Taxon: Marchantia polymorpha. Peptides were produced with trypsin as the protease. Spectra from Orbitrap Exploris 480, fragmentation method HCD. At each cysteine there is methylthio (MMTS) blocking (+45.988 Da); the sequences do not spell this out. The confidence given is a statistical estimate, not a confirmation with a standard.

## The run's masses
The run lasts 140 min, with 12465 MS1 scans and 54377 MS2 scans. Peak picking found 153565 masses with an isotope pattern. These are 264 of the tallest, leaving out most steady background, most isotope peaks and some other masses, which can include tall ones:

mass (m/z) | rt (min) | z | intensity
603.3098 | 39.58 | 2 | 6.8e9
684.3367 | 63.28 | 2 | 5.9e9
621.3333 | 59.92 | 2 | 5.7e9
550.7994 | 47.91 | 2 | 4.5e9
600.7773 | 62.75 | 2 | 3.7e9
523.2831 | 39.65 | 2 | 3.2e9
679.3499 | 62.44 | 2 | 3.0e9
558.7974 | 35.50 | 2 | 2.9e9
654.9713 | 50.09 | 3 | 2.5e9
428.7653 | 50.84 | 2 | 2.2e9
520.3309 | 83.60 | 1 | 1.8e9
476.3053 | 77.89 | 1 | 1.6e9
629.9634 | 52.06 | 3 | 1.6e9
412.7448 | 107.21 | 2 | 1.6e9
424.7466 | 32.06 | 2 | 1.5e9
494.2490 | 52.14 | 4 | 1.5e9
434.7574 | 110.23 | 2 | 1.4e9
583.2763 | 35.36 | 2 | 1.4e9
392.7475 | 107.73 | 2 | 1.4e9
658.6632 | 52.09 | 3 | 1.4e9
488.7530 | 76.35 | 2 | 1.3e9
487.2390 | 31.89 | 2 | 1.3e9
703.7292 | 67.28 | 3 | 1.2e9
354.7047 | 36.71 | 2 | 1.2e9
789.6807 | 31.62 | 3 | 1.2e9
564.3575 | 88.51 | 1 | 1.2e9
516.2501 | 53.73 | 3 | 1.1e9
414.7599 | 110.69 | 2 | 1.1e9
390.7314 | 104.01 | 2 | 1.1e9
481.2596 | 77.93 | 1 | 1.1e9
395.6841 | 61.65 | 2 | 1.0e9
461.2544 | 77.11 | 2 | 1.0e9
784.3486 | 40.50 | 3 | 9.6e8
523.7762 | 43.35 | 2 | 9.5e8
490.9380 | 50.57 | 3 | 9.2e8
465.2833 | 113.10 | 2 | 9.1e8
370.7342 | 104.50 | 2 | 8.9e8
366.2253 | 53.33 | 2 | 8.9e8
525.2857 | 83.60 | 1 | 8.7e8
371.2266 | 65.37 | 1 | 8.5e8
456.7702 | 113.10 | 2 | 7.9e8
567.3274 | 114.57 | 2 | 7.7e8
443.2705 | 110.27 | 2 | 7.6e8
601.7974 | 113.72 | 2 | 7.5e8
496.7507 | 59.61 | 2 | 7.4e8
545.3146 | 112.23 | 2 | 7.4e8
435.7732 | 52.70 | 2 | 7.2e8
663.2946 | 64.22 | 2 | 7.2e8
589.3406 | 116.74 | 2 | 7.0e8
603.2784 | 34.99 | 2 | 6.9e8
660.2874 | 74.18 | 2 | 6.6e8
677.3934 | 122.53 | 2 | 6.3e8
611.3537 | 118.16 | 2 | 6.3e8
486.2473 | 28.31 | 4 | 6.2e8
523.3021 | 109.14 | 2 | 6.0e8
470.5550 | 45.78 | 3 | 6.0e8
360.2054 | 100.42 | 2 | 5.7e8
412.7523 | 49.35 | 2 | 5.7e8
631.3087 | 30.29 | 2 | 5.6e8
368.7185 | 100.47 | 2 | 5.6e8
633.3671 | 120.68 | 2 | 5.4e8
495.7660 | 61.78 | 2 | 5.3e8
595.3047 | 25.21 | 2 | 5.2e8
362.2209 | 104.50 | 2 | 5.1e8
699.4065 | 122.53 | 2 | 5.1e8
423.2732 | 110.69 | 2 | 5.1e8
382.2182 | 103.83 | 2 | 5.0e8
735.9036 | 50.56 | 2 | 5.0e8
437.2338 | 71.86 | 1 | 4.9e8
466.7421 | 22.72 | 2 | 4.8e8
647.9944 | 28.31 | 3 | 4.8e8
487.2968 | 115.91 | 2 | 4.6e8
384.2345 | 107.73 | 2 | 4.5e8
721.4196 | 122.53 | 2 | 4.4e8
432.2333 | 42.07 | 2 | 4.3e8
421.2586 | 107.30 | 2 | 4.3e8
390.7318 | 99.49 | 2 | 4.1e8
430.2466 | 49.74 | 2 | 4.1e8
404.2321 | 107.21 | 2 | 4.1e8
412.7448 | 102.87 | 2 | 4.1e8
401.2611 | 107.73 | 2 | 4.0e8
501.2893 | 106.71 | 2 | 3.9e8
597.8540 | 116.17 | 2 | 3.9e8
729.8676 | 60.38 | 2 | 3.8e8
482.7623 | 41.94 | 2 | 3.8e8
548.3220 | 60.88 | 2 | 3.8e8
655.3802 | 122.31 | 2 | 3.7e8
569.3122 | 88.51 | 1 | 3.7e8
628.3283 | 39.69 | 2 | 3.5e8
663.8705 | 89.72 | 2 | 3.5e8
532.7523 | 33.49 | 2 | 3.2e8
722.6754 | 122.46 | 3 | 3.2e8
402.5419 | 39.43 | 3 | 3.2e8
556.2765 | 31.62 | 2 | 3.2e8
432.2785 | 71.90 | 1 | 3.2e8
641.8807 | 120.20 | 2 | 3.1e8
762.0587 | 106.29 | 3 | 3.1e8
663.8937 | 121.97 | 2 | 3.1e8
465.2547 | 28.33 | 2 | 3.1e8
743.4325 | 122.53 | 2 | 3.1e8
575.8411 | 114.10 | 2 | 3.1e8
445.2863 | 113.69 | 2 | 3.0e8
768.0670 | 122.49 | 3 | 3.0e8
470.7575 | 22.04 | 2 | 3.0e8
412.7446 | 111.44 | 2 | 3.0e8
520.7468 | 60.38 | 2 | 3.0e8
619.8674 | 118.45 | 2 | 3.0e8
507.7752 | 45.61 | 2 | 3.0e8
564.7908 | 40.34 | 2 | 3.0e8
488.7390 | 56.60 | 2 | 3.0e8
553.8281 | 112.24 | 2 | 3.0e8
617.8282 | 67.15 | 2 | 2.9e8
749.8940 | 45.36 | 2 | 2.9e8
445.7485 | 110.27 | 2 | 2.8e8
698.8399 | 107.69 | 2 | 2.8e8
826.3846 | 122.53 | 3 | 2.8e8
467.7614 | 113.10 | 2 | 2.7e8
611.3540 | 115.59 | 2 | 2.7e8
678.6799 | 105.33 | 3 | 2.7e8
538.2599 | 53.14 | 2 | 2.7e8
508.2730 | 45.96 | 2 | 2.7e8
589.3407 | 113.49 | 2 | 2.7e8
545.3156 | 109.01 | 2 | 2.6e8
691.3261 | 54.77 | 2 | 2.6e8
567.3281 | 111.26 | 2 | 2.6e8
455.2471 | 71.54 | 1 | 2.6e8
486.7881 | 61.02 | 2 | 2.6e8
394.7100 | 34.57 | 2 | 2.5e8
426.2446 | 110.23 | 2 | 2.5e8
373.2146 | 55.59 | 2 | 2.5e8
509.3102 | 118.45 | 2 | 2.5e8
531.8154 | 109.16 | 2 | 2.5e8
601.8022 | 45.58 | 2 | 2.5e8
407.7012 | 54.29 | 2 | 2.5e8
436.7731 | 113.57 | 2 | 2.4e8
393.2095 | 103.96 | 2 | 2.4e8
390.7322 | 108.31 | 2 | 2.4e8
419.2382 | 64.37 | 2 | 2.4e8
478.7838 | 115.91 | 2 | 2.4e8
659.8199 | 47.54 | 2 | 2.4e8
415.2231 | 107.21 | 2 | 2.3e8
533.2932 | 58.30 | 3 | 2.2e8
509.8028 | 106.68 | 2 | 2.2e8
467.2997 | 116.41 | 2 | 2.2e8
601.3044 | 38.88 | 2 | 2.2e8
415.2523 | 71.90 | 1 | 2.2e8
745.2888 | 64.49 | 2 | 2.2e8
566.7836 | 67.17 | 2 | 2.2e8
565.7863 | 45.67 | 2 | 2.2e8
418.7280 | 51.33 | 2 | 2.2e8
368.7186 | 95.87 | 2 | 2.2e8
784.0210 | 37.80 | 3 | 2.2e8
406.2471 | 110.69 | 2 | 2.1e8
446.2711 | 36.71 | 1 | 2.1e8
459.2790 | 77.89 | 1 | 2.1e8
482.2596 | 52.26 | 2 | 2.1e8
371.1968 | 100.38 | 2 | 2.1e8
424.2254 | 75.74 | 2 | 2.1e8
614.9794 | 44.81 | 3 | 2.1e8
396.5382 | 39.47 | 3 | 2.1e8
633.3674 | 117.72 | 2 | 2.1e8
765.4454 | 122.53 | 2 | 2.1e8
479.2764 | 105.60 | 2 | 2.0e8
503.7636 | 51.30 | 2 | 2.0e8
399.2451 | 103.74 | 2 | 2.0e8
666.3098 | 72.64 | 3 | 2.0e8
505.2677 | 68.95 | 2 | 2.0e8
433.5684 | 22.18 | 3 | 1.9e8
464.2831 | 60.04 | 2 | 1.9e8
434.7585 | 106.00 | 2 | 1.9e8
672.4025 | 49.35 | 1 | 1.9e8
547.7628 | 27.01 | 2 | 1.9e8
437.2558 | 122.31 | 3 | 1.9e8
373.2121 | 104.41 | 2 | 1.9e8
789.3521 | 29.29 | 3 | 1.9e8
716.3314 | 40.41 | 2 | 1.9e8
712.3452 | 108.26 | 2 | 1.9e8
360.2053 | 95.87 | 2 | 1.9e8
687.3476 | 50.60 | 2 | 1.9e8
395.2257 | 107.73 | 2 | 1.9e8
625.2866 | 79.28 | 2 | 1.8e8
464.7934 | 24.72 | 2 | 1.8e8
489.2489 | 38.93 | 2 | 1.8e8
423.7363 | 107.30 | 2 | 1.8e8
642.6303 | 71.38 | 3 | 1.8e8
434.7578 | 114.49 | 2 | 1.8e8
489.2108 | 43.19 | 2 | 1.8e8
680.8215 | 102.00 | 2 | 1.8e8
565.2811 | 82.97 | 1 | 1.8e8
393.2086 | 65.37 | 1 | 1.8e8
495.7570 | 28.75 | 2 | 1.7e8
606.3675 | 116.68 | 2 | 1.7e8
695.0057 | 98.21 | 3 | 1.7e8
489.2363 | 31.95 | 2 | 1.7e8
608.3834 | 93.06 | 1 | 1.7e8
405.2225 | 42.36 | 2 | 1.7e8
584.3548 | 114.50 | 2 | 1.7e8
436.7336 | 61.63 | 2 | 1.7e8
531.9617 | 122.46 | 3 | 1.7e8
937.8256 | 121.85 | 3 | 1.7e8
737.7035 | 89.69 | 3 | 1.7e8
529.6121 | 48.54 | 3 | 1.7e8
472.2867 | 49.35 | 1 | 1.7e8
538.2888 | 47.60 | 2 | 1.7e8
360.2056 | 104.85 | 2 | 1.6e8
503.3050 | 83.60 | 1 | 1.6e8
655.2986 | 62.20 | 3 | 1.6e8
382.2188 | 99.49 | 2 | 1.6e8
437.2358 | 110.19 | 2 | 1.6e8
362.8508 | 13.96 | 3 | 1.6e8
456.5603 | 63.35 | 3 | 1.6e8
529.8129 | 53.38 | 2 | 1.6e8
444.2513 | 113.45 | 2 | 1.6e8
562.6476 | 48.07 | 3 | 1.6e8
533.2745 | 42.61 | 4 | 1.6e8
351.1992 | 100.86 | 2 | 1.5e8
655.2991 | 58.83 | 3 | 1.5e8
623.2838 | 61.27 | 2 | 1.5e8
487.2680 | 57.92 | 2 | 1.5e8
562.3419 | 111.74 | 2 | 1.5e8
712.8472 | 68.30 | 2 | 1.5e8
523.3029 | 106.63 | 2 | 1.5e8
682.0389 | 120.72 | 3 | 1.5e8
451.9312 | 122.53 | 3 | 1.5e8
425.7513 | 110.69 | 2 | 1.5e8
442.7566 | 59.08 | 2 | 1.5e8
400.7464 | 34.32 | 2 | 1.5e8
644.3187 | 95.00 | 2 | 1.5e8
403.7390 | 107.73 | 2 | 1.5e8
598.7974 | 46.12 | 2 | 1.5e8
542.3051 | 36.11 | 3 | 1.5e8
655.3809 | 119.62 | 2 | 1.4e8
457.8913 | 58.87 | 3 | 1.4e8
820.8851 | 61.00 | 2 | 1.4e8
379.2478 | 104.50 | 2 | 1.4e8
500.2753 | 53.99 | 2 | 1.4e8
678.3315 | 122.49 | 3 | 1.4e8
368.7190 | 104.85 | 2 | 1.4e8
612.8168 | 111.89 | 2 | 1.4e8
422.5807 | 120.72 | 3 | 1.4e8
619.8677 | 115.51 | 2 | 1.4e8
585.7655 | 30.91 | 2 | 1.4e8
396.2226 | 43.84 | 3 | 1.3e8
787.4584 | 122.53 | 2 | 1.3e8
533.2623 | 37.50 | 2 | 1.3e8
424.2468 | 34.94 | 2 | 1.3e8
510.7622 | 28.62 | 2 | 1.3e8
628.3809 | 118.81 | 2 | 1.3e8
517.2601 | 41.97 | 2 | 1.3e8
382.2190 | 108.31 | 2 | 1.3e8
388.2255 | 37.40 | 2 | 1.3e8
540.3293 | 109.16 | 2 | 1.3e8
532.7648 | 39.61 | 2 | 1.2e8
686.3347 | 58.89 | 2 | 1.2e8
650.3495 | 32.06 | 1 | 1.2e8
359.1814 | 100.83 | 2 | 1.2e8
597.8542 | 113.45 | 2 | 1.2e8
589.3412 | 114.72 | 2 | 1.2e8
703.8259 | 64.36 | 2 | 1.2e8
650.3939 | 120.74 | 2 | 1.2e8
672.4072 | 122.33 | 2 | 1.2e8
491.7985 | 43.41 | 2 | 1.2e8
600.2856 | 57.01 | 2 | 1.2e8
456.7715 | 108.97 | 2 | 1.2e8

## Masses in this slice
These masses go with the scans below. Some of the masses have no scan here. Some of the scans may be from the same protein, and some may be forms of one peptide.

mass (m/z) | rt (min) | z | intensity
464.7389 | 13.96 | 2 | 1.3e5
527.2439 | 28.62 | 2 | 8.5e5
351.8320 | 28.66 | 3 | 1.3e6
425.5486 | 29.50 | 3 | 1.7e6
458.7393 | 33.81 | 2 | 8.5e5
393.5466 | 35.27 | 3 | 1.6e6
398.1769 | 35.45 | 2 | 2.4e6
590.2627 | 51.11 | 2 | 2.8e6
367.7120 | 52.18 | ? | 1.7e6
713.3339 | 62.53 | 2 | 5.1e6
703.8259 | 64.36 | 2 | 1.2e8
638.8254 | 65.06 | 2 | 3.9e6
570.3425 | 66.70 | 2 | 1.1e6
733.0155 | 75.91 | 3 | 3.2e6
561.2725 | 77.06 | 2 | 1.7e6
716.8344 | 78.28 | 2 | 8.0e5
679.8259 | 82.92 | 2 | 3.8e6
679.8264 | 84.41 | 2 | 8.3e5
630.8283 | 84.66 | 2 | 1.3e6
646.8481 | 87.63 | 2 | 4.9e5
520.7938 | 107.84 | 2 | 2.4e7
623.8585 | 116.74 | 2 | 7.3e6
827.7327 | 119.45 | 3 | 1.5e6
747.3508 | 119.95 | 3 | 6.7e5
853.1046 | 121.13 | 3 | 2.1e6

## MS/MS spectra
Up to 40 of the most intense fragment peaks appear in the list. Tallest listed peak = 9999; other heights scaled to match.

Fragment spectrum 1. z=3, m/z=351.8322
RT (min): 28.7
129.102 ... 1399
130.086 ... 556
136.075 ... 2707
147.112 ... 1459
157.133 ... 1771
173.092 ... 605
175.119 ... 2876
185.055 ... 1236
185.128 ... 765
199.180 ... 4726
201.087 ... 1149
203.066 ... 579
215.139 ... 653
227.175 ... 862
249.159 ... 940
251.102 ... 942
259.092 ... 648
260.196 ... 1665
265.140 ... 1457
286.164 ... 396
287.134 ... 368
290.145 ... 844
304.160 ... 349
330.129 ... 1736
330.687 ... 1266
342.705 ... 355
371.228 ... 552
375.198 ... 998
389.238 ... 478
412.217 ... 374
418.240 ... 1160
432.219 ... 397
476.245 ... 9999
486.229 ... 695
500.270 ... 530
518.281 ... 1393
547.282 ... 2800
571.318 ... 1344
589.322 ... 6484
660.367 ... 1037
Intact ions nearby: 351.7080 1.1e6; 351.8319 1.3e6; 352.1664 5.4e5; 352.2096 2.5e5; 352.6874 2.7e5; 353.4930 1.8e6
Annotation: y1 = 175.119; y2 = 290.145; y3 = 418.240; y4 = 547.282; y5 = 660.367; y5(2+) = 330.687; y6(2+) = 412.217; y4-H2O(2+) = 265.140; a2 = 203.066; internal IEK = 371.228; immonium Y = 136.075
Best match: DDYIEKDR
Confidence in the match: 99%
Next best: n/a
Protein: Ribulose bisphosphate carboxylase large chain (rbcL, P06292)

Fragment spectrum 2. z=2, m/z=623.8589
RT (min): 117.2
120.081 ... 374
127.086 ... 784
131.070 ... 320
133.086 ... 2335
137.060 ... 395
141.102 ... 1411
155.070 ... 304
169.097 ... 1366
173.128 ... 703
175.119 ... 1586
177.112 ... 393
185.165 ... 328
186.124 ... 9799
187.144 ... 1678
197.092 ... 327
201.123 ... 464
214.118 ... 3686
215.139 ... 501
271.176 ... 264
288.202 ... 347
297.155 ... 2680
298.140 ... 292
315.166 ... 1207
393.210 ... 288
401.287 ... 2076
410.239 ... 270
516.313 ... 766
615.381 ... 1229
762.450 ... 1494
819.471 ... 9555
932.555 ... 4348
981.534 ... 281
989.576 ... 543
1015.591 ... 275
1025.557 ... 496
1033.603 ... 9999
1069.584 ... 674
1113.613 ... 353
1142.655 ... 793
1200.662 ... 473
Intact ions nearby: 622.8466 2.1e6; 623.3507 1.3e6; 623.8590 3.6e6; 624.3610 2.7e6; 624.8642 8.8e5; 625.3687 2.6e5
Annotation: y1 = 175.119; y2 = 288.202; y3 = 401.287; y4 = 516.313; y5 = 615.381; y6 = 762.450; y7 = 819.471; y7(2+) = 410.239; y8 = 932.555; y9 = 1033.603; b2 = 214.118; b3 = 315.166; y2-NH3 = 271.176; y9-H2O = 1015.591; b2-NH3 = 197.092; b3-H2O = 297.155; b3-NH3 = 298.140; a2 = 186.124; internal VT-CO = 173.128; internal TL-CO = 187.144; internal VT = 201.123; internal TL = 215.139; immonium F = 120.081
Best match: NVTLGFVDLLR
Confidence in the match: 99%
Next best: n/a
Protein: a variant or close relative of Ribulose bisphosphate carboxylase large chain (rbcL, P06292)

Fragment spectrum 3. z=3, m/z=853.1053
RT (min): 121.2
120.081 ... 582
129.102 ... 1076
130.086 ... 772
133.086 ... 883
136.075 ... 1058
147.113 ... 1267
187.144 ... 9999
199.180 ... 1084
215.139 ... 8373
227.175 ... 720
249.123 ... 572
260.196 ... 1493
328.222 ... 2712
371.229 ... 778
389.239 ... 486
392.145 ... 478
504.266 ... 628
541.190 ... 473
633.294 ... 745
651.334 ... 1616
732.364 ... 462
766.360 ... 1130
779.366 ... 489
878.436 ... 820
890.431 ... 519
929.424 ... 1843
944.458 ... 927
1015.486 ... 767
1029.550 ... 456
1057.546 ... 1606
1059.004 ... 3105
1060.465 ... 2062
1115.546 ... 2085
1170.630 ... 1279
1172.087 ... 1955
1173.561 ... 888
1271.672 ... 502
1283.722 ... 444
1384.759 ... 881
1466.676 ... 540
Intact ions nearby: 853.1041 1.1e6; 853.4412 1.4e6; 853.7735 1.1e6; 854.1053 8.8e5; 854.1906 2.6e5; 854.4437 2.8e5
Annotation: y1 = 147.113; y2 = 260.196; y3 = 389.239; y4 = 504.266; y5 = 651.334; y6 = 766.360; y7 = 929.424; y8 = 1060.465; y17(2+) = 1015.486; y18(2+) = 1059.004; y19(2+) = 1115.546; y20(2+) = 1172.087; b2 = 215.139; b3 = 328.222; b12 = 1271.672; b13 = 1384.759; y1-H2O = 129.102; y1-NH3 = 130.086; y3-H2O = 371.229; a2 = 187.144; internal LL-CO = 199.180; internal LL = 227.175; internal FDE = 392.145; internal YDFD = 541.190; immonium F = 120.081; immonium Y = 136.075
Best match: TLLLSSMRPNTGLIMYDFDEIK
Confidence in the match: 98%
Next best: n/a
Protein: non-specific serine/threonine protein kinase (AXG93_927s1020, A0A176VKY0)

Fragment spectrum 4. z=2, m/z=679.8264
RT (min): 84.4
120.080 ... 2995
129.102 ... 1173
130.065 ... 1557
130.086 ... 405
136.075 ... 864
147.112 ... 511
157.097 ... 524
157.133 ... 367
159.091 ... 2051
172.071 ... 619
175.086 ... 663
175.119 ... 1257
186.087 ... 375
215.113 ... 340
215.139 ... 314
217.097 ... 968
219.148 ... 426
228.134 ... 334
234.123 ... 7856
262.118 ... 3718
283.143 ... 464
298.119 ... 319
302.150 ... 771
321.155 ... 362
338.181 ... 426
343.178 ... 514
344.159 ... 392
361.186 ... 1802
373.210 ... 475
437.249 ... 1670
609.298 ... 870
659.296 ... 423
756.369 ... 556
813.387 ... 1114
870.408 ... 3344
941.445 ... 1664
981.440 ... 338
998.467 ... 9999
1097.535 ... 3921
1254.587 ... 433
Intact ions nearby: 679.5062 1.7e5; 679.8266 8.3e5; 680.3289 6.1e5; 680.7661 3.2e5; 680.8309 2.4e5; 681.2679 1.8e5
Annotation: y1 = 175.119; y2 = 338.181; y3 = 437.249; y5 = 609.298; y6 = 756.369; y7 = 813.387; y8 = 870.408; y9 = 941.445; y10 = 998.467; y11 = 1097.535; b2 = 262.118; b3 = 361.186; y2-NH3 = 321.155; y10-NH3 = 981.440; b3-H2O = 343.178; b3-NH3 = 344.159; a2 = 234.123; internal VG-CO = 129.102; internal VG = 157.097; internal GAG = 186.087; internal VGA = 228.134; immonium F = 120.080; immonium Y = 136.075
Best match: NFVGAGGFGDVYR
Confidence in the match: 99%
Next best: n/a
Protein: non-specific serine/threonine protein kinase (AXG93_927s1020, A0A176VKY0)

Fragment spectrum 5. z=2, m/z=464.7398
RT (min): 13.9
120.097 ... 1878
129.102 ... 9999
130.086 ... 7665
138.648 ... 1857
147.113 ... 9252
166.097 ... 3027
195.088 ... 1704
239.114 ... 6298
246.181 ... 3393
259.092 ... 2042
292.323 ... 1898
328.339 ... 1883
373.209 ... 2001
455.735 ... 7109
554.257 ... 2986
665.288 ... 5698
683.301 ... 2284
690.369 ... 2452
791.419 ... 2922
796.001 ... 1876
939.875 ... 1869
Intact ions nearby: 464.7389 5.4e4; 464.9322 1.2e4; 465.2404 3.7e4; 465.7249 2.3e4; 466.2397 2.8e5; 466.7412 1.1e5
Annotation: y1 = 147.113; y2 = 246.181; y6 = 690.369; y7 = 791.419; b2 = 239.114; b5 = 554.257; b6 = 683.301; y1-H2O = 129.102; y1-NH3 = 130.086; b6-H2O = 665.288; p-H2O(2+) = 455.735; internal EE = 259.092
Best match: HTSVEEVK
Confidence in the match: 99%
Next best: n/a
Protein: ATP-dependent RNA helicase (AXG93_1247s1070, A0A176WPU2)

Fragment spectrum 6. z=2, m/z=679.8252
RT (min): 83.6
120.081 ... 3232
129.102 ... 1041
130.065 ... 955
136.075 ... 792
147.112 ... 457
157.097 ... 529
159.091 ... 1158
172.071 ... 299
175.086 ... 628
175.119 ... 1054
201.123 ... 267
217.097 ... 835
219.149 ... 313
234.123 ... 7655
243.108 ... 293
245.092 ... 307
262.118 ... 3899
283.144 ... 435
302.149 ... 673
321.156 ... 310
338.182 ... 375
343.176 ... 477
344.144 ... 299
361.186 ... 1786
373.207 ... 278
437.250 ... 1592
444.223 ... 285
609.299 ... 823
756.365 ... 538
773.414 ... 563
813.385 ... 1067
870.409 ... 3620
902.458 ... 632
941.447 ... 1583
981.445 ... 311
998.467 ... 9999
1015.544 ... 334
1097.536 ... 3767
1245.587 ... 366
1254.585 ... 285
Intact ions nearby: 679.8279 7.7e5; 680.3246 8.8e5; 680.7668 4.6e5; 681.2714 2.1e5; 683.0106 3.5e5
The same precursor as scan 4. Shared peaks include scan 4's y3, y5, y6, y7, y8, y9, y10 and y11.
Annotation: y1 = 175.119; y2 = 338.182; y3 = 437.250; y5 = 609.299; y6 = 756.365; y7 = 813.385; y8 = 870.409; y9 = 941.447; y10 = 998.467; y11 = 1097.536; b2 = 262.118; b3 = 361.186; y2-NH3 = 321.156; y10-NH3 = 981.445; b2-NH3 = 245.092; b3-H2O = 343.176; a2 = 234.123; internal VG-CO = 129.102; internal VG = 157.097; internal GAGG = 243.108; immonium F = 120.081; immonium Y = 136.075
Best match: NFVGAGGFGDVYR
Confidence in the match: 99%
Next best: n/a
Protein: non-specific serine/threonine protein kinase (AXG93_927s1020, A0A176VKY0)

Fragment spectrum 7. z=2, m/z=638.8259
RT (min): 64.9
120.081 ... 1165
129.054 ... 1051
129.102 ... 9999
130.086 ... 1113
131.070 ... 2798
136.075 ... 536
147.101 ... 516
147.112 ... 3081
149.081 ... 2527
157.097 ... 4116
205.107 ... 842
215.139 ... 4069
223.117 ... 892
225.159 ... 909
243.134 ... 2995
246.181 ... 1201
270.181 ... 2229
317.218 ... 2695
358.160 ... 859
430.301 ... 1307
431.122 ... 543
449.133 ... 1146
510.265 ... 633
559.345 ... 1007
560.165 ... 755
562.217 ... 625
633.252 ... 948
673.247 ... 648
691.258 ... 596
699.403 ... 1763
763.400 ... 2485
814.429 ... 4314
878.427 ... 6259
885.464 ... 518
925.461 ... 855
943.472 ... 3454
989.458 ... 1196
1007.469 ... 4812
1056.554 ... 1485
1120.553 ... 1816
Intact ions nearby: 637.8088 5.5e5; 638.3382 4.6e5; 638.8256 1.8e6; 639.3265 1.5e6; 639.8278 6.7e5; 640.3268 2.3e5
Annotation: y1 = 147.112; y2 = 246.181; y3 = 317.218; y4 = 430.301; y5 = 559.345; y7 = 763.400; y8 = 878.427; y9 = 1007.469; y10 = 1120.553; b2 = 157.097; b3 = 270.181; y1-NH3 = 130.086; y7-CH4SO = 699.403; y8-CH4SO = 814.429; y9-CH4SO = 943.472; y9-H2O = 989.458; y10-CH4SO = 1056.554; a2 = 129.102; internal LE-CO = 215.139; internal LE = 243.134; internal LED = 358.160; internal EDGM(+15.99) = 449.133
Best match: GVLEDGM(+15.99)EIAVK
Confidence in the match: 99%
Next best: n/a
Protein: non-specific serine/threonine protein kinase (AXG93_927s1020, A0A176VKY0)

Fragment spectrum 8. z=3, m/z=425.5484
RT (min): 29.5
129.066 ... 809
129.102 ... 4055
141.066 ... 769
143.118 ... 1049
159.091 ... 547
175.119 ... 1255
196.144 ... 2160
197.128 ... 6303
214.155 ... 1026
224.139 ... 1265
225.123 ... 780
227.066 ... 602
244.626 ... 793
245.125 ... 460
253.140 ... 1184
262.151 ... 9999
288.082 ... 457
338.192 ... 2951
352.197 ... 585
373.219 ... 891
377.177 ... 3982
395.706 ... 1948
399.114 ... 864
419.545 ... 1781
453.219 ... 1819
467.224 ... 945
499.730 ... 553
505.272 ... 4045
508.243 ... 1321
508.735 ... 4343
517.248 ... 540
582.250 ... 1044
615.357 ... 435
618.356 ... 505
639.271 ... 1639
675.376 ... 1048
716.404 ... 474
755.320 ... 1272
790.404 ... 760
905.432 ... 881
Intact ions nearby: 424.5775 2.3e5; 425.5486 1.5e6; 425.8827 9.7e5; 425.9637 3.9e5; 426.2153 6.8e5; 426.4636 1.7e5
Annotation: y1 = 175.119; y2 = 262.151; y3 = 377.177; y4 = 505.272; y4(2+) = 253.140; y5 = 618.356; y6 = 675.376; y6(2+) = 338.192; y7 = 790.404; y7(2+) = 395.706; y8 = 905.432; y8(2+) = 453.219; y9(2+) = 517.248; y2-NH3 = 245.125; y4-NH3(2+) = 244.626; y9-H2O(2+) = 508.243; y9-NH3(2+) = 508.735; b2-H2O = 224.139; b2-NH3 = 225.123; b3-H2O = 352.197; b4-H2O = 467.224; b5-H2O = 582.250; b6-H2O = 639.271; a2 = 214.155; p-H2O(3+) = 419.545; internal DDG = 288.082
Best match: QLQDDGLKDSR
Confidence in the match: 99%
Next best: n/a
Protein: non-specific serine/threonine protein kinase (AXG93_927s1020, A0A176VKY0)

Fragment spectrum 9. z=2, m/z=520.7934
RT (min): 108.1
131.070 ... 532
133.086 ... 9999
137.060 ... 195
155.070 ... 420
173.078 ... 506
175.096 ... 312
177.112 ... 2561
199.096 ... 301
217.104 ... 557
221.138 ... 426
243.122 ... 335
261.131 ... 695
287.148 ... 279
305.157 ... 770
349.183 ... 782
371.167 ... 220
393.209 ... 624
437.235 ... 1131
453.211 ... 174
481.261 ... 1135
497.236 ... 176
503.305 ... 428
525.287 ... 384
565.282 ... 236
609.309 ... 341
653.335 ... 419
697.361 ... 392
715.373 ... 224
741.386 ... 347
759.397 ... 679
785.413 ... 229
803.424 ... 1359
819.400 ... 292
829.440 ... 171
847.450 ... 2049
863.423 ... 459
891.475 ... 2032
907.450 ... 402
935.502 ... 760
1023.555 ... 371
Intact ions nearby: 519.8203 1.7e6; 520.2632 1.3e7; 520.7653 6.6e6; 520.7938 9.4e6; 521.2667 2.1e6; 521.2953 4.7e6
Annotation: none made
Best match: not identified

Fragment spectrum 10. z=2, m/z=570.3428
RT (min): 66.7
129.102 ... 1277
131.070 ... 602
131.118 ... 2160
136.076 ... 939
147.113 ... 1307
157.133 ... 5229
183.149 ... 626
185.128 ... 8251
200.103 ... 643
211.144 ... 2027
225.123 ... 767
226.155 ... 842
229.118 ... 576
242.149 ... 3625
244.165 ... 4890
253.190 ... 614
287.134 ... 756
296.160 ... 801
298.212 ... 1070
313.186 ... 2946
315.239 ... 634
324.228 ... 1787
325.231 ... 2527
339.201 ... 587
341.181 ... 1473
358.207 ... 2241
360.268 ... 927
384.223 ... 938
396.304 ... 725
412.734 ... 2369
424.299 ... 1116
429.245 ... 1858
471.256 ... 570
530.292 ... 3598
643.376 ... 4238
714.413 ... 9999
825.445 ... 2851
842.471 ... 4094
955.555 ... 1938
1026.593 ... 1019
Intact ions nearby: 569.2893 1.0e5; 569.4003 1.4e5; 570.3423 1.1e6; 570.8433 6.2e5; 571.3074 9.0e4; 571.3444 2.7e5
Annotation: none made
Best match: no peptide assigned

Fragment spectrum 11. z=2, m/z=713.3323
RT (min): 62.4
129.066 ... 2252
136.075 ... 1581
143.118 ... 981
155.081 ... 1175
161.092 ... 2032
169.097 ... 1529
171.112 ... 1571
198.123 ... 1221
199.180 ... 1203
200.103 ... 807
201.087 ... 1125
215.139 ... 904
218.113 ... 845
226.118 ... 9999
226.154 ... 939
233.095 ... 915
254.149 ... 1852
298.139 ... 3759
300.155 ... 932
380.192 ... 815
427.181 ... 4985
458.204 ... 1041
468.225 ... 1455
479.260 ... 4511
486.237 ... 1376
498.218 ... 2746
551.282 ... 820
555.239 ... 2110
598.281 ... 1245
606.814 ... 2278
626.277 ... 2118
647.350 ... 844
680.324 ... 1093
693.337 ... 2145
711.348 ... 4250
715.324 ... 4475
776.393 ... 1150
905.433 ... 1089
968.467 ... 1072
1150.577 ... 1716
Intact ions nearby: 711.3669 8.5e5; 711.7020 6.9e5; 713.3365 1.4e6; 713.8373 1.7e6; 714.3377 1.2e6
Annotation: y2 = 161.092; y3 = 218.113; y8 = 715.324; y11 = 968.467; b2 = 233.095; b4 = 458.204; b7 = 711.348; y3-H2O = 200.103; b7-H2O = 693.337; internal PGV = 254.149; internal PAE = 298.139; internal PQPG = 380.192; internal PAEE = 427.181; internal PQPGV = 479.260; internal PAEEA = 498.218; internal PGVPAE = 551.282; internal PAEEAG = 555.239
Best match: MTPQPGVPAEEAGAA
Confidence in the match: 80%
Next best: something unlisted (prob. 20%)
Protein: a variant or close relative of Ribulose bisphosphate carboxylase large chain (rbcL, P06292), if the peptide is right

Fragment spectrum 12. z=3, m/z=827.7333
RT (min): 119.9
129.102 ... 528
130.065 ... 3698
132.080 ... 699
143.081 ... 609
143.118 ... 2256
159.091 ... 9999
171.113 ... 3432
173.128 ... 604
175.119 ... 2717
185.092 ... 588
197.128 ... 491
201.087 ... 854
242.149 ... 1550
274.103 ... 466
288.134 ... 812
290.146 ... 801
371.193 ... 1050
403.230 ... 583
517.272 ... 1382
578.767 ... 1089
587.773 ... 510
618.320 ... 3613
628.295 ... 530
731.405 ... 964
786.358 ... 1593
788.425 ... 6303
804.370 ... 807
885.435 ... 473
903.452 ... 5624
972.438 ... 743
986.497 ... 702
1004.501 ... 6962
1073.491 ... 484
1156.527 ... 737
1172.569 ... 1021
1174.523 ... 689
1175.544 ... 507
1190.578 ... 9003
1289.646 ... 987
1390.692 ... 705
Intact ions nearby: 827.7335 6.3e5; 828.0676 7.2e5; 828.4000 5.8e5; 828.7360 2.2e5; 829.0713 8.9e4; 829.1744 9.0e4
Annotation: y1 = 175.119; y2 = 290.146; y3 = 403.230; y4 = 517.272; y5 = 618.320; y6 = 731.405; y7 = 788.425; y8 = 903.452; y9 = 1004.501; y10 = 1190.578; y11 = 1289.646; y12 = 1390.692; b2 = 171.113; b3 = 242.149; b4 = 371.193; b9 = 804.370; y8-H2O = 885.435; y9-H2O = 986.497; y10-H2O = 1172.569; b7-H2O = 628.295; b9-H2O = 786.358; b10-H2O = 972.438; b11-H2O = 1073.491; a2 = 143.118; internal AA = 143.081; internal AE = 201.087; internal TDG = 274.103; internal TW = 288.134; immonium W = 159.091
Best match: VAAESSTGTWTTVWTDGLTNLDR
Confidence in the match: 99%
Next best: n/a
Protein: Ribulose bisphosphate carboxylase large chain (rbcL, P06292)

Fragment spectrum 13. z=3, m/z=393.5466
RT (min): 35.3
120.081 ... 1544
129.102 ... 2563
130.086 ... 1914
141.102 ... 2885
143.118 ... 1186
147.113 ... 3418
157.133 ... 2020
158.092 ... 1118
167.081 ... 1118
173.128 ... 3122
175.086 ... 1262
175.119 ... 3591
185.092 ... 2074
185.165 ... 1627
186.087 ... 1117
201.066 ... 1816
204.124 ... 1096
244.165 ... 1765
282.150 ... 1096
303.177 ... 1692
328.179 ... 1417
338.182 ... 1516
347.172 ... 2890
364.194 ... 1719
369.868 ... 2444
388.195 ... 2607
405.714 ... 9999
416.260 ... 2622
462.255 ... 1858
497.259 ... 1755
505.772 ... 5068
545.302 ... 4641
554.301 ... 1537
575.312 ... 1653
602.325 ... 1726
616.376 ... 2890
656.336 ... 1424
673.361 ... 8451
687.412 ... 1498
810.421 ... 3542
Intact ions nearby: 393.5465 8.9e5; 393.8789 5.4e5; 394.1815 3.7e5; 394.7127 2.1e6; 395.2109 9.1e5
Annotation: y1 = 175.119; y2 = 303.177; y3 = 416.260; y4 = 545.302; y5 = 673.361; y6 = 810.421; y6(2+) = 405.714; y7(2+) = 462.255; y8(2+) = 505.772; y9(2+) = 554.301; y9(3+) = 369.868; y1-NH3 = 158.092; y5-NH3 = 656.336; y5-H2O(2+) = 328.179; y8-NH3(2+) = 497.259; a2 = 141.102; internal PS-H2O = 167.081; internal PS = 185.092; internal SLH = 338.182
Best match: APSLHQELQR
Confidence in the match: 99%
Next best: n/a
Protein: Mitochondrial import receptor subunit TOM20 (AXG93_154s1690, A0A176VL76)

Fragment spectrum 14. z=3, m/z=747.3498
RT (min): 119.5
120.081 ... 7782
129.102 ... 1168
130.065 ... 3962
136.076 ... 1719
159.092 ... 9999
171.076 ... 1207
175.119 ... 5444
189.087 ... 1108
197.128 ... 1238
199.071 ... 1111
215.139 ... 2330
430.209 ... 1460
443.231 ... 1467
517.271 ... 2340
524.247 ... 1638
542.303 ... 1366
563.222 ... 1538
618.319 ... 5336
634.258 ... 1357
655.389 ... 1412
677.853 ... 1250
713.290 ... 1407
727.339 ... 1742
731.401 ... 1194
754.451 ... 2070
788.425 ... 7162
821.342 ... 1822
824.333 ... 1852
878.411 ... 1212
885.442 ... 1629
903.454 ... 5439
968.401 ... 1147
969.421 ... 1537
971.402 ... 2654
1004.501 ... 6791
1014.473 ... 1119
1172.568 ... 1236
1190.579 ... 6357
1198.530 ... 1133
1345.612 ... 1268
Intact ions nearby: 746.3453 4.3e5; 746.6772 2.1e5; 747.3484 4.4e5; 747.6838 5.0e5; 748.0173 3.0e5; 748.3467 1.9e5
Compared with scan 12, this peptide measures about 241.15 Da lighter. The peaks in common include scan 12's y1, y4, y5, y6, y7, y8, y9 and y10.
Annotation: y1 = 175.119; y4 = 517.271; y5 = 618.319; y6 = 731.401; y7 = 788.425; y8 = 903.454; y9 = 1004.501; y10 = 1190.579; y8-H2O = 885.442; y10-H2O = 1172.568; b2-H2O = 199.071; a2 = 189.087; internal LT-H2O = 197.128; internal LT = 215.139; immonium W = 159.092
Best match: ESSTGTWTTVWTDGLTNLDR
Confidence in the match: 90%
Next best: n/a
Protein: Ribulose bisphosphate carboxylase large chain (rbcL, P06292)

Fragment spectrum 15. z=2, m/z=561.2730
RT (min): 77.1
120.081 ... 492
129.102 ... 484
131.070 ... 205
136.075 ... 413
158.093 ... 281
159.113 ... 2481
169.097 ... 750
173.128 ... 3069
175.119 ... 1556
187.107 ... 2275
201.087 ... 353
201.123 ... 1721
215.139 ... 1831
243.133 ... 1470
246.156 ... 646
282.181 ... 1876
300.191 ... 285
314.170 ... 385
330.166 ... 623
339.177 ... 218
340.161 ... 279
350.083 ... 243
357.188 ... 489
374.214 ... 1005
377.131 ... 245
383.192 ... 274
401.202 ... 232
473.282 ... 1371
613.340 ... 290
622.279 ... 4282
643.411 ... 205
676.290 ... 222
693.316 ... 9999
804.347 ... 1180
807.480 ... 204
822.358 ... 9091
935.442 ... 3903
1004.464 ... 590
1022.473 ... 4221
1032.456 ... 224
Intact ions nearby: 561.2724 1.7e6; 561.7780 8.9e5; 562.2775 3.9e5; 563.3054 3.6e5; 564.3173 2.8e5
Annotation: y1 = 175.119; y2 = 246.156; y3 = 374.214; y4 = 473.282; y5 = 622.279; y6 = 693.316; y7 = 822.358; y8 = 935.442; y9 = 1022.473; b2 = 187.107; b3 = 300.191; y1-NH3 = 158.093; y3-NH3 = 357.188; y6-NH3 = 676.290; y7-H2O = 804.347; y9-H2O = 1004.464; b2-H2O = 169.097; b3-H2O = 282.181; a2 = 159.113; internal SL-CO = 173.128; internal EA = 201.087; internal SL = 201.123; internal LE-CO = 215.139; internal LE = 243.133; internal LEA = 314.170; internal SLE = 330.166; internal EAC = 350.083; internal CVQ = 377.131; internal SLEA = 401.202
Best match: VSLEACVQAR
Confidence in the match: 99%
Next best: n/a
Protein: Ribulose bisphosphate carboxylase large chain (rbcL, P06292)

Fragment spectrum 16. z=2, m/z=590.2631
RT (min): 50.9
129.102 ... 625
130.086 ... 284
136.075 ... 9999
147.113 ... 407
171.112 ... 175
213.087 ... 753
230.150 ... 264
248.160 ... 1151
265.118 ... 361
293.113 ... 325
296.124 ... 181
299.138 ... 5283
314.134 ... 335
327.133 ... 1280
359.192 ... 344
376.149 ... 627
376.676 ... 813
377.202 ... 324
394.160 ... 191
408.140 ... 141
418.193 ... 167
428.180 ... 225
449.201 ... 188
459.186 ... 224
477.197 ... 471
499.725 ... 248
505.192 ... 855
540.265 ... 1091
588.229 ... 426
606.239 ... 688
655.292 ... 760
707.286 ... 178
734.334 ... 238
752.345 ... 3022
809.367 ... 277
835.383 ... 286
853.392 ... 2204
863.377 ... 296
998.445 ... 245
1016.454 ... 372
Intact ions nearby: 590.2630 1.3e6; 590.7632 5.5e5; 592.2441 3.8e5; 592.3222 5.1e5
Annotation: y1 = 147.113; y2 = 248.160; y3 = 377.202; y4 = 540.265; y5 = 655.292; y6 = 752.345; y6(2+) = 376.676; y7 = 853.392; y8 = 1016.454; b2 = 327.133; b3 = 428.180; y1-H2O = 129.102; y1-NH3 = 130.086; y2-H2O = 230.150; y3-H2O = 359.192; y6-H2O = 734.334; y7-H2O = 835.383; y7-H2O(2+) = 418.193; y8-H2O = 998.445; y8-H2O(2+) = 499.725; a2 = 299.138; internal PD = 213.087; internal YT = 265.118; internal YE = 293.113; internal TPD-H2O = 296.124; internal TPD = 314.134; internal PDY = 376.149; internal YET = 394.160; internal DYE = 408.140; internal YTPD = 477.197; internal PDYE = 505.192; internal PDYET = 606.239; immonium Y = 136.075
Best match: YYTPDYETK
Confidence in the match: 99%
Next best: n/a
Protein: Ribulose bisphosphate carboxylase large chain (rbcL, P06292)

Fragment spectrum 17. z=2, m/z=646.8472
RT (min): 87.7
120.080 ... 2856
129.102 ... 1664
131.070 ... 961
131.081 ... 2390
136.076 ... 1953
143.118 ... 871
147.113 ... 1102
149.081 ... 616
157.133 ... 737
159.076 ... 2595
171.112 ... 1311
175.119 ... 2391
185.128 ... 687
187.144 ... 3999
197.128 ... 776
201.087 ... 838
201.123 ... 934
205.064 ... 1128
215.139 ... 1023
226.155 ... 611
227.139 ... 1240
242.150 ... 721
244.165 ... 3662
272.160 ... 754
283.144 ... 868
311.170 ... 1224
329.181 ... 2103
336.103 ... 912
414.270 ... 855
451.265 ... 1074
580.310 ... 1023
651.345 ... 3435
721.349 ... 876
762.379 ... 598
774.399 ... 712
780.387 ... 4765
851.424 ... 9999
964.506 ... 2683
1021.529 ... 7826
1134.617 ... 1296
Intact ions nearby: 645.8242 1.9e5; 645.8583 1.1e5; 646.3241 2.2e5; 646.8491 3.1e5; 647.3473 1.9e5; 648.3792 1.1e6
Annotation: y1 = 175.119; y3 = 451.265; y4 = 580.310; y5 = 651.345; y6 = 780.387; y7 = 851.424; y8 = 964.506; y9 = 1021.529; y10 = 1134.617; b2 = 159.076; b3 = 272.160; b4 = 329.181; y6-H2O = 762.379; b4-H2O = 311.170; a2 = 131.081; a3 = 244.165; internal LG-CO = 143.118; internal AL-CO = 157.133; internal LG = 171.112; internal AL = 185.128; internal AE = 201.087; internal ALG = 242.150; immonium Y = 136.076
Best match: SALGLAEAEYLR
Confidence in the match: 99%
Next best: n/a
Protein: non-specific serine/threonine protein kinase (AXG93_927s1020, A0A176VKY0)

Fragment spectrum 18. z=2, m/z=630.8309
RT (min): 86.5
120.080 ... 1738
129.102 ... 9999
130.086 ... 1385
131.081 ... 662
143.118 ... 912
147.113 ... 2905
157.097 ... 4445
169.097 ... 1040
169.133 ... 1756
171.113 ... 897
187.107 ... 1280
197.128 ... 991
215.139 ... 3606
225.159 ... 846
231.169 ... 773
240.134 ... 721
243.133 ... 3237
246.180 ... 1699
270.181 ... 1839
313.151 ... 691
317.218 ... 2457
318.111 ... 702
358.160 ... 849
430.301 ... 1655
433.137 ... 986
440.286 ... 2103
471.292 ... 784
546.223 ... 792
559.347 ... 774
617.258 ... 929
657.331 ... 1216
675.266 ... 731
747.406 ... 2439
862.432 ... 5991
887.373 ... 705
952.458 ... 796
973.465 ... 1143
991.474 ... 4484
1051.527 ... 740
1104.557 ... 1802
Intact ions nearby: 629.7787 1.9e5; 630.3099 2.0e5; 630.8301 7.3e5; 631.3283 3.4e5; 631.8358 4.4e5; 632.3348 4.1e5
Relative to scan 7, this peptide measures about 15.99 Da lighter. Recurring here: scan 7's b2, b3, y1, y2, y3, y4 and y5. Moved by the same mass: scan 7's y7 to 747.406, y8 to 862.432, y9 to 991.474, y10 to 1104.557.
Annotation: y1 = 147.113; y2 = 246.180; y3 = 317.218; y4 = 430.301; y5 = 559.347; y7 = 747.406; y8 = 862.432; y9 = 991.474; y10 = 1104.557; b2 = 157.097; b3 = 270.181; y1-NH3 = 130.086; y9-H2O = 973.465; a2 = 129.102; internal AV-CO = 143.118; internal AV = 171.113; internal LE-CO = 215.139; internal LE = 243.133; internal GME = 318.111; internal LED = 358.160; internal EDGM = 433.137
Best match: GVLEDGMEIAVK
Confidence in the match: 90%
Next best: n/a
Protein: non-specific serine/threonine protein kinase (AXG93_927s1020, A0A176VKY0)

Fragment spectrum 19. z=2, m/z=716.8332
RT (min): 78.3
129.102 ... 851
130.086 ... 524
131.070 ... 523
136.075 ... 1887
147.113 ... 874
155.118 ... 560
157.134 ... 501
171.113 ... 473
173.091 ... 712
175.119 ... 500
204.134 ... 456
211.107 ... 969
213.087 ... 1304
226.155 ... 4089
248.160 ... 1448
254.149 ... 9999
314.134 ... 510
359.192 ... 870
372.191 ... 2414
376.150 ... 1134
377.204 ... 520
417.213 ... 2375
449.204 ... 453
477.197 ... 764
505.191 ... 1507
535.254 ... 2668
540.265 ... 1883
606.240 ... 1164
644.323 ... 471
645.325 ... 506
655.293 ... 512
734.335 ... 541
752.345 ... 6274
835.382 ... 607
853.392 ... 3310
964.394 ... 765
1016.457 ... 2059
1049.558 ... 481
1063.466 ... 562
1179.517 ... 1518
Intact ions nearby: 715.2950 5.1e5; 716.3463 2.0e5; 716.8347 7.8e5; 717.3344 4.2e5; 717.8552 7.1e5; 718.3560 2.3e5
Relative to scan 16, this peptide measures about 253.14 Da heavier. Shared peaks include scan 16's y1, y2, y3, y4, y5, y6, y7 and y8.
Annotation: y1 = 147.113; y2 = 248.160; y3 = 377.204; y4 = 540.265; y5 = 655.293; y6 = 752.345; y7 = 853.392; y8 = 1016.457; y9 = 1179.517; b2 = 254.149; b3 = 417.213; y1-H2O = 129.102; y1-NH3 = 130.086; y3-H2O = 359.192; y6-H2O = 734.335; y7-H2O = 835.382; a2 = 226.155; internal PD = 213.087; internal TPD = 314.134; internal PDY = 376.150; internal YTPD = 477.197; internal PDYE = 505.191; internal PDYET = 606.240; immonium Y = 136.075
Best match: (+26.02)-LNYYTPDYETK
Confidence in the match: 85%
Next best: something unlisted (prob. 15%)
Protein: a variant or close relative of Ribulose bisphosphate carboxylase large chain (rbcL, P06292)

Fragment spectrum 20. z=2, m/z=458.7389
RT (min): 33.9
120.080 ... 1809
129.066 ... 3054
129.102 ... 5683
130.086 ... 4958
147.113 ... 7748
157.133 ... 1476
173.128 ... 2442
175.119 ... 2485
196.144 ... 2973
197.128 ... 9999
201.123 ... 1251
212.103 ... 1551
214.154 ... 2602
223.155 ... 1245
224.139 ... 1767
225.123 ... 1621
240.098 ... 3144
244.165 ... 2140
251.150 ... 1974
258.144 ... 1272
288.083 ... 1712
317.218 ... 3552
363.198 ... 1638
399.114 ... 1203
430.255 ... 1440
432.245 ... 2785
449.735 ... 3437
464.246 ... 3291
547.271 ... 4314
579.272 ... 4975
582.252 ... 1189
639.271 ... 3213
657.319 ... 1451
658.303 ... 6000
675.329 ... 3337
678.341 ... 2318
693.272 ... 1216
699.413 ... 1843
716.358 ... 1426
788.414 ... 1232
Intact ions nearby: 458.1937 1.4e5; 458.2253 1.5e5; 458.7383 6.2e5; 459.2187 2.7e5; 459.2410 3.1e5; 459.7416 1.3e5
Compared with scan 8, this peptide measures about 358.16 Da lighter. Moved by the same mass: scan 8's y4 to 147.113 (y1 here), y6 to 317.218 (y3 here), y7 to 432.245 (y4 here), y8 to 547.271 (y5 here).
Annotation: y1 = 147.113; y3 = 317.218; y4 = 432.245; y5 = 547.271; y6 = 675.329; y7 = 788.414; y1-H2O = 129.102; y1-NH3 = 130.086; y6-H2O = 657.319; y6-NH3 = 658.303; b2-H2O = 224.139; b2-NH3 = 225.123; b5-H2O = 582.252; b6-H2O = 639.271; a2 = 214.154; p-H2O(2+) = 449.735; internal DDG = 288.083
Best match: QLQDDGLK
Confidence in the match: 99%
Next best: n/a
Protein: non-specific serine/threonine protein kinase (AXG93_927s1020, A0A176VKY0)

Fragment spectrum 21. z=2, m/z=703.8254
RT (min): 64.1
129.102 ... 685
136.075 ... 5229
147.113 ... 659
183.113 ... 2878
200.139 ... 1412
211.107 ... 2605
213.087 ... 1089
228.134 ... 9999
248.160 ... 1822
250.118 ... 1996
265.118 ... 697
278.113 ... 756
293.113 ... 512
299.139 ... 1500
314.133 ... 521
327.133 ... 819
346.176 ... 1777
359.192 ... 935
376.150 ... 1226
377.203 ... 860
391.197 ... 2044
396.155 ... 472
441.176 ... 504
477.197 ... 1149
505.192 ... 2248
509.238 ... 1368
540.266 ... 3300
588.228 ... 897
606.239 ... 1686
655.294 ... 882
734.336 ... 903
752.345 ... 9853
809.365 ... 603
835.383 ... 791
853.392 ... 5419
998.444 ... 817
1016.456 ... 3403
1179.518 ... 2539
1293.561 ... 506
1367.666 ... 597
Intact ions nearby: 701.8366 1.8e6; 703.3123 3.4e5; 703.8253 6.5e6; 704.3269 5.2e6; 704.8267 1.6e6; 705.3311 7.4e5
Relative to scan 19, the neutral mass is about 26.02 Da lighter. Shared peaks include that scan's y2, y3, y4, y5, y6, y7, y8 and y9. Moved by the same mass: scan 19's b2 to 228.134, b3 to 391.197.
Annotation: y1 = 147.113; y2 = 248.160; y3 = 377.203; y4 = 540.266; y5 = 655.294; y6 = 752.345; y7 = 853.392; y8 = 1016.456; y9 = 1179.518; y10 = 1293.561; b2 = 228.134; b3 = 391.197; y1-H2O = 129.102; y3-H2O = 359.192; y6-H2O = 734.336; y7-H2O = 835.383; y8-H2O = 998.444; b2-NH3 = 211.107; a2 = 200.139; internal PD = 213.087; internal NY-CO = 250.118; internal YT = 265.118; internal NY = 278.113; internal YE = 293.113; internal YY-CO = 299.139; internal TPD = 314.133; internal YY = 327.133; internal PDY = 376.150; internal NYY = 441.176; internal YTPD = 477.197; internal PDYE = 505.192; internal PDYET = 606.239; immonium Y = 136.075
Best match: LNYYTPDYETK
Confidence in the match: 99%
Next best: n/a
Protein: a variant or close relative of Ribulose bisphosphate carboxylase large chain (rbcL, P06292)

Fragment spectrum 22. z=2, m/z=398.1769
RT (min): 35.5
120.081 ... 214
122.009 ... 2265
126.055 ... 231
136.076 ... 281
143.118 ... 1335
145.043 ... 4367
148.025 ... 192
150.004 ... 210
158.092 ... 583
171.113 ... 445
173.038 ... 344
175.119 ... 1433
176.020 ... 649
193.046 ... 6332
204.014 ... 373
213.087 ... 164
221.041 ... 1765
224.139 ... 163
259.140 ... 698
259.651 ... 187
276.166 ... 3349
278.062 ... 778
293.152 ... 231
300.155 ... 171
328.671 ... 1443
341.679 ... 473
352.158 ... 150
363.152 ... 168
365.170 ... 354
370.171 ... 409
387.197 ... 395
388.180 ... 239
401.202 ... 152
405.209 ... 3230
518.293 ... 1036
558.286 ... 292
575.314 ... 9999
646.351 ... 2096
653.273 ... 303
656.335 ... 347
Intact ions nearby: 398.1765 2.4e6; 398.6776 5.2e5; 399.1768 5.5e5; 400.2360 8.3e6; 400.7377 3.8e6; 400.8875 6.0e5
Annotation: y1 = 175.119; y2 = 276.166; y3 = 405.209; y4 = 518.293; y4(2+) = 259.651; y5 = 575.314; y6 = 646.351; b2 = 221.041; b3 = 278.062; y1-NH3 = 158.092; y2-NH3 = 259.140; y3-H2O = 387.197; y3-NH3 = 388.180; y5-NH3 = 558.286; a1 = 122.009; a2 = 193.046; internal GI-CO = 143.118; internal GI = 171.113; internal GIE = 300.155; internal GIET = 401.202
Best match: CAGIETR
Confidence in the match: 99%
Next best: n/a
Protein: non-specific serine/threonine protein kinase (AXG93_927s1020, A0A176VKY0)

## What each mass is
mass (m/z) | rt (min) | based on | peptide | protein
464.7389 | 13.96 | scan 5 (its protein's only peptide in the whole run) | HTSVEEVK | ATP-dependent RNA helicase (A0A176WPU2) (rests on one peptide)
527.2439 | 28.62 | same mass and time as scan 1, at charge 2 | DDYIEKDR | rbcL
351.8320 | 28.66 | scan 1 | DDYIEKDR | rbcL
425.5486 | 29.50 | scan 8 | QLQDDGLKDSR | non-specific serine/threonine protein kinase (A0A176VKY0)
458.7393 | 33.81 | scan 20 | QLQDDGLK | non-specific serine/threonine protein kinase (A0A176VKY0)
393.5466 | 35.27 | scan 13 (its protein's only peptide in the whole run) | APSLHQELQR | Mitochondrial import receptor subunit TOM20 (A0A176VL76) (rests on one peptide)
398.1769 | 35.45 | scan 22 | CAGIETR | non-specific serine/threonine protein kinase (A0A176VKY0)
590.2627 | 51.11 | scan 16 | YYTPDYETK | rbcL
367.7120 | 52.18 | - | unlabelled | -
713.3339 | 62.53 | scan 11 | MTPQPGVPAEEAGAA (uncertain) | a variant or close relative of rbcL, if the peptide is right
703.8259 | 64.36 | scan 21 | LNYYTPDYETK | a variant or close relative of rbcL
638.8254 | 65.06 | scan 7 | GVLEDGM(+15.99)EIAVK | non-specific serine/threonine protein kinase (A0A176VKY0)
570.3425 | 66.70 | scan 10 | unlabelled | -
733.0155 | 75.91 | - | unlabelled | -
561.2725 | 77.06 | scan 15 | VSLEACVQAR | rbcL
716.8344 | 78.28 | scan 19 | (+26.02)-LNYYTPDYETK | a variant or close relative of rbcL
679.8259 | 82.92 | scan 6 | NFVGAGGFGDVYR | non-specific serine/threonine protein kinase (A0A176VKY0)
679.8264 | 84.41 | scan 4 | NFVGAGGFGDVYR | non-specific serine/threonine protein kinase (A0A176VKY0)
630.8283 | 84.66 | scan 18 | GVLEDGMEIAVK | non-specific serine/threonine protein kinase (A0A176VKY0)
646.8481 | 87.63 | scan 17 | SALGLAEAEYLR | non-specific serine/threonine protein kinase (A0A176VKY0)
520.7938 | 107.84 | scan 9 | unlabelled | -
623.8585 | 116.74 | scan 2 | NVTLGFVDLLR | a variant or close relative of rbcL
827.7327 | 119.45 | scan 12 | VAAESSTGTWTTVWTDGLTNLDR | rbcL
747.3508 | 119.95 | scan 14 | ESSTGTWTTVWTDGLTNLDR | rbcL
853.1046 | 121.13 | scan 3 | TLLLSSMRPNTGLIMYDFDEIK | non-specific serine/threonine protein kinase (A0A176VKY0)

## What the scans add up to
- Scans 1, 2, 12, 14, 15, 16, 19 and 21: 7 peptides of Ribulose bisphosphate carboxylase large chain (rbcL, P06292) or of its close relatives. Scan 11 may belong here too.
- Scans 3, 4, 6, 7, 8, 17, 18, 20 and 22: 7 peptides of non-specific serine/threonine protein kinase (AXG93_927s1020, A0A176VKY0). These scans cover residues 207-218, 241-251, 272-278, 416-437 and 447-471 of its 780 residues.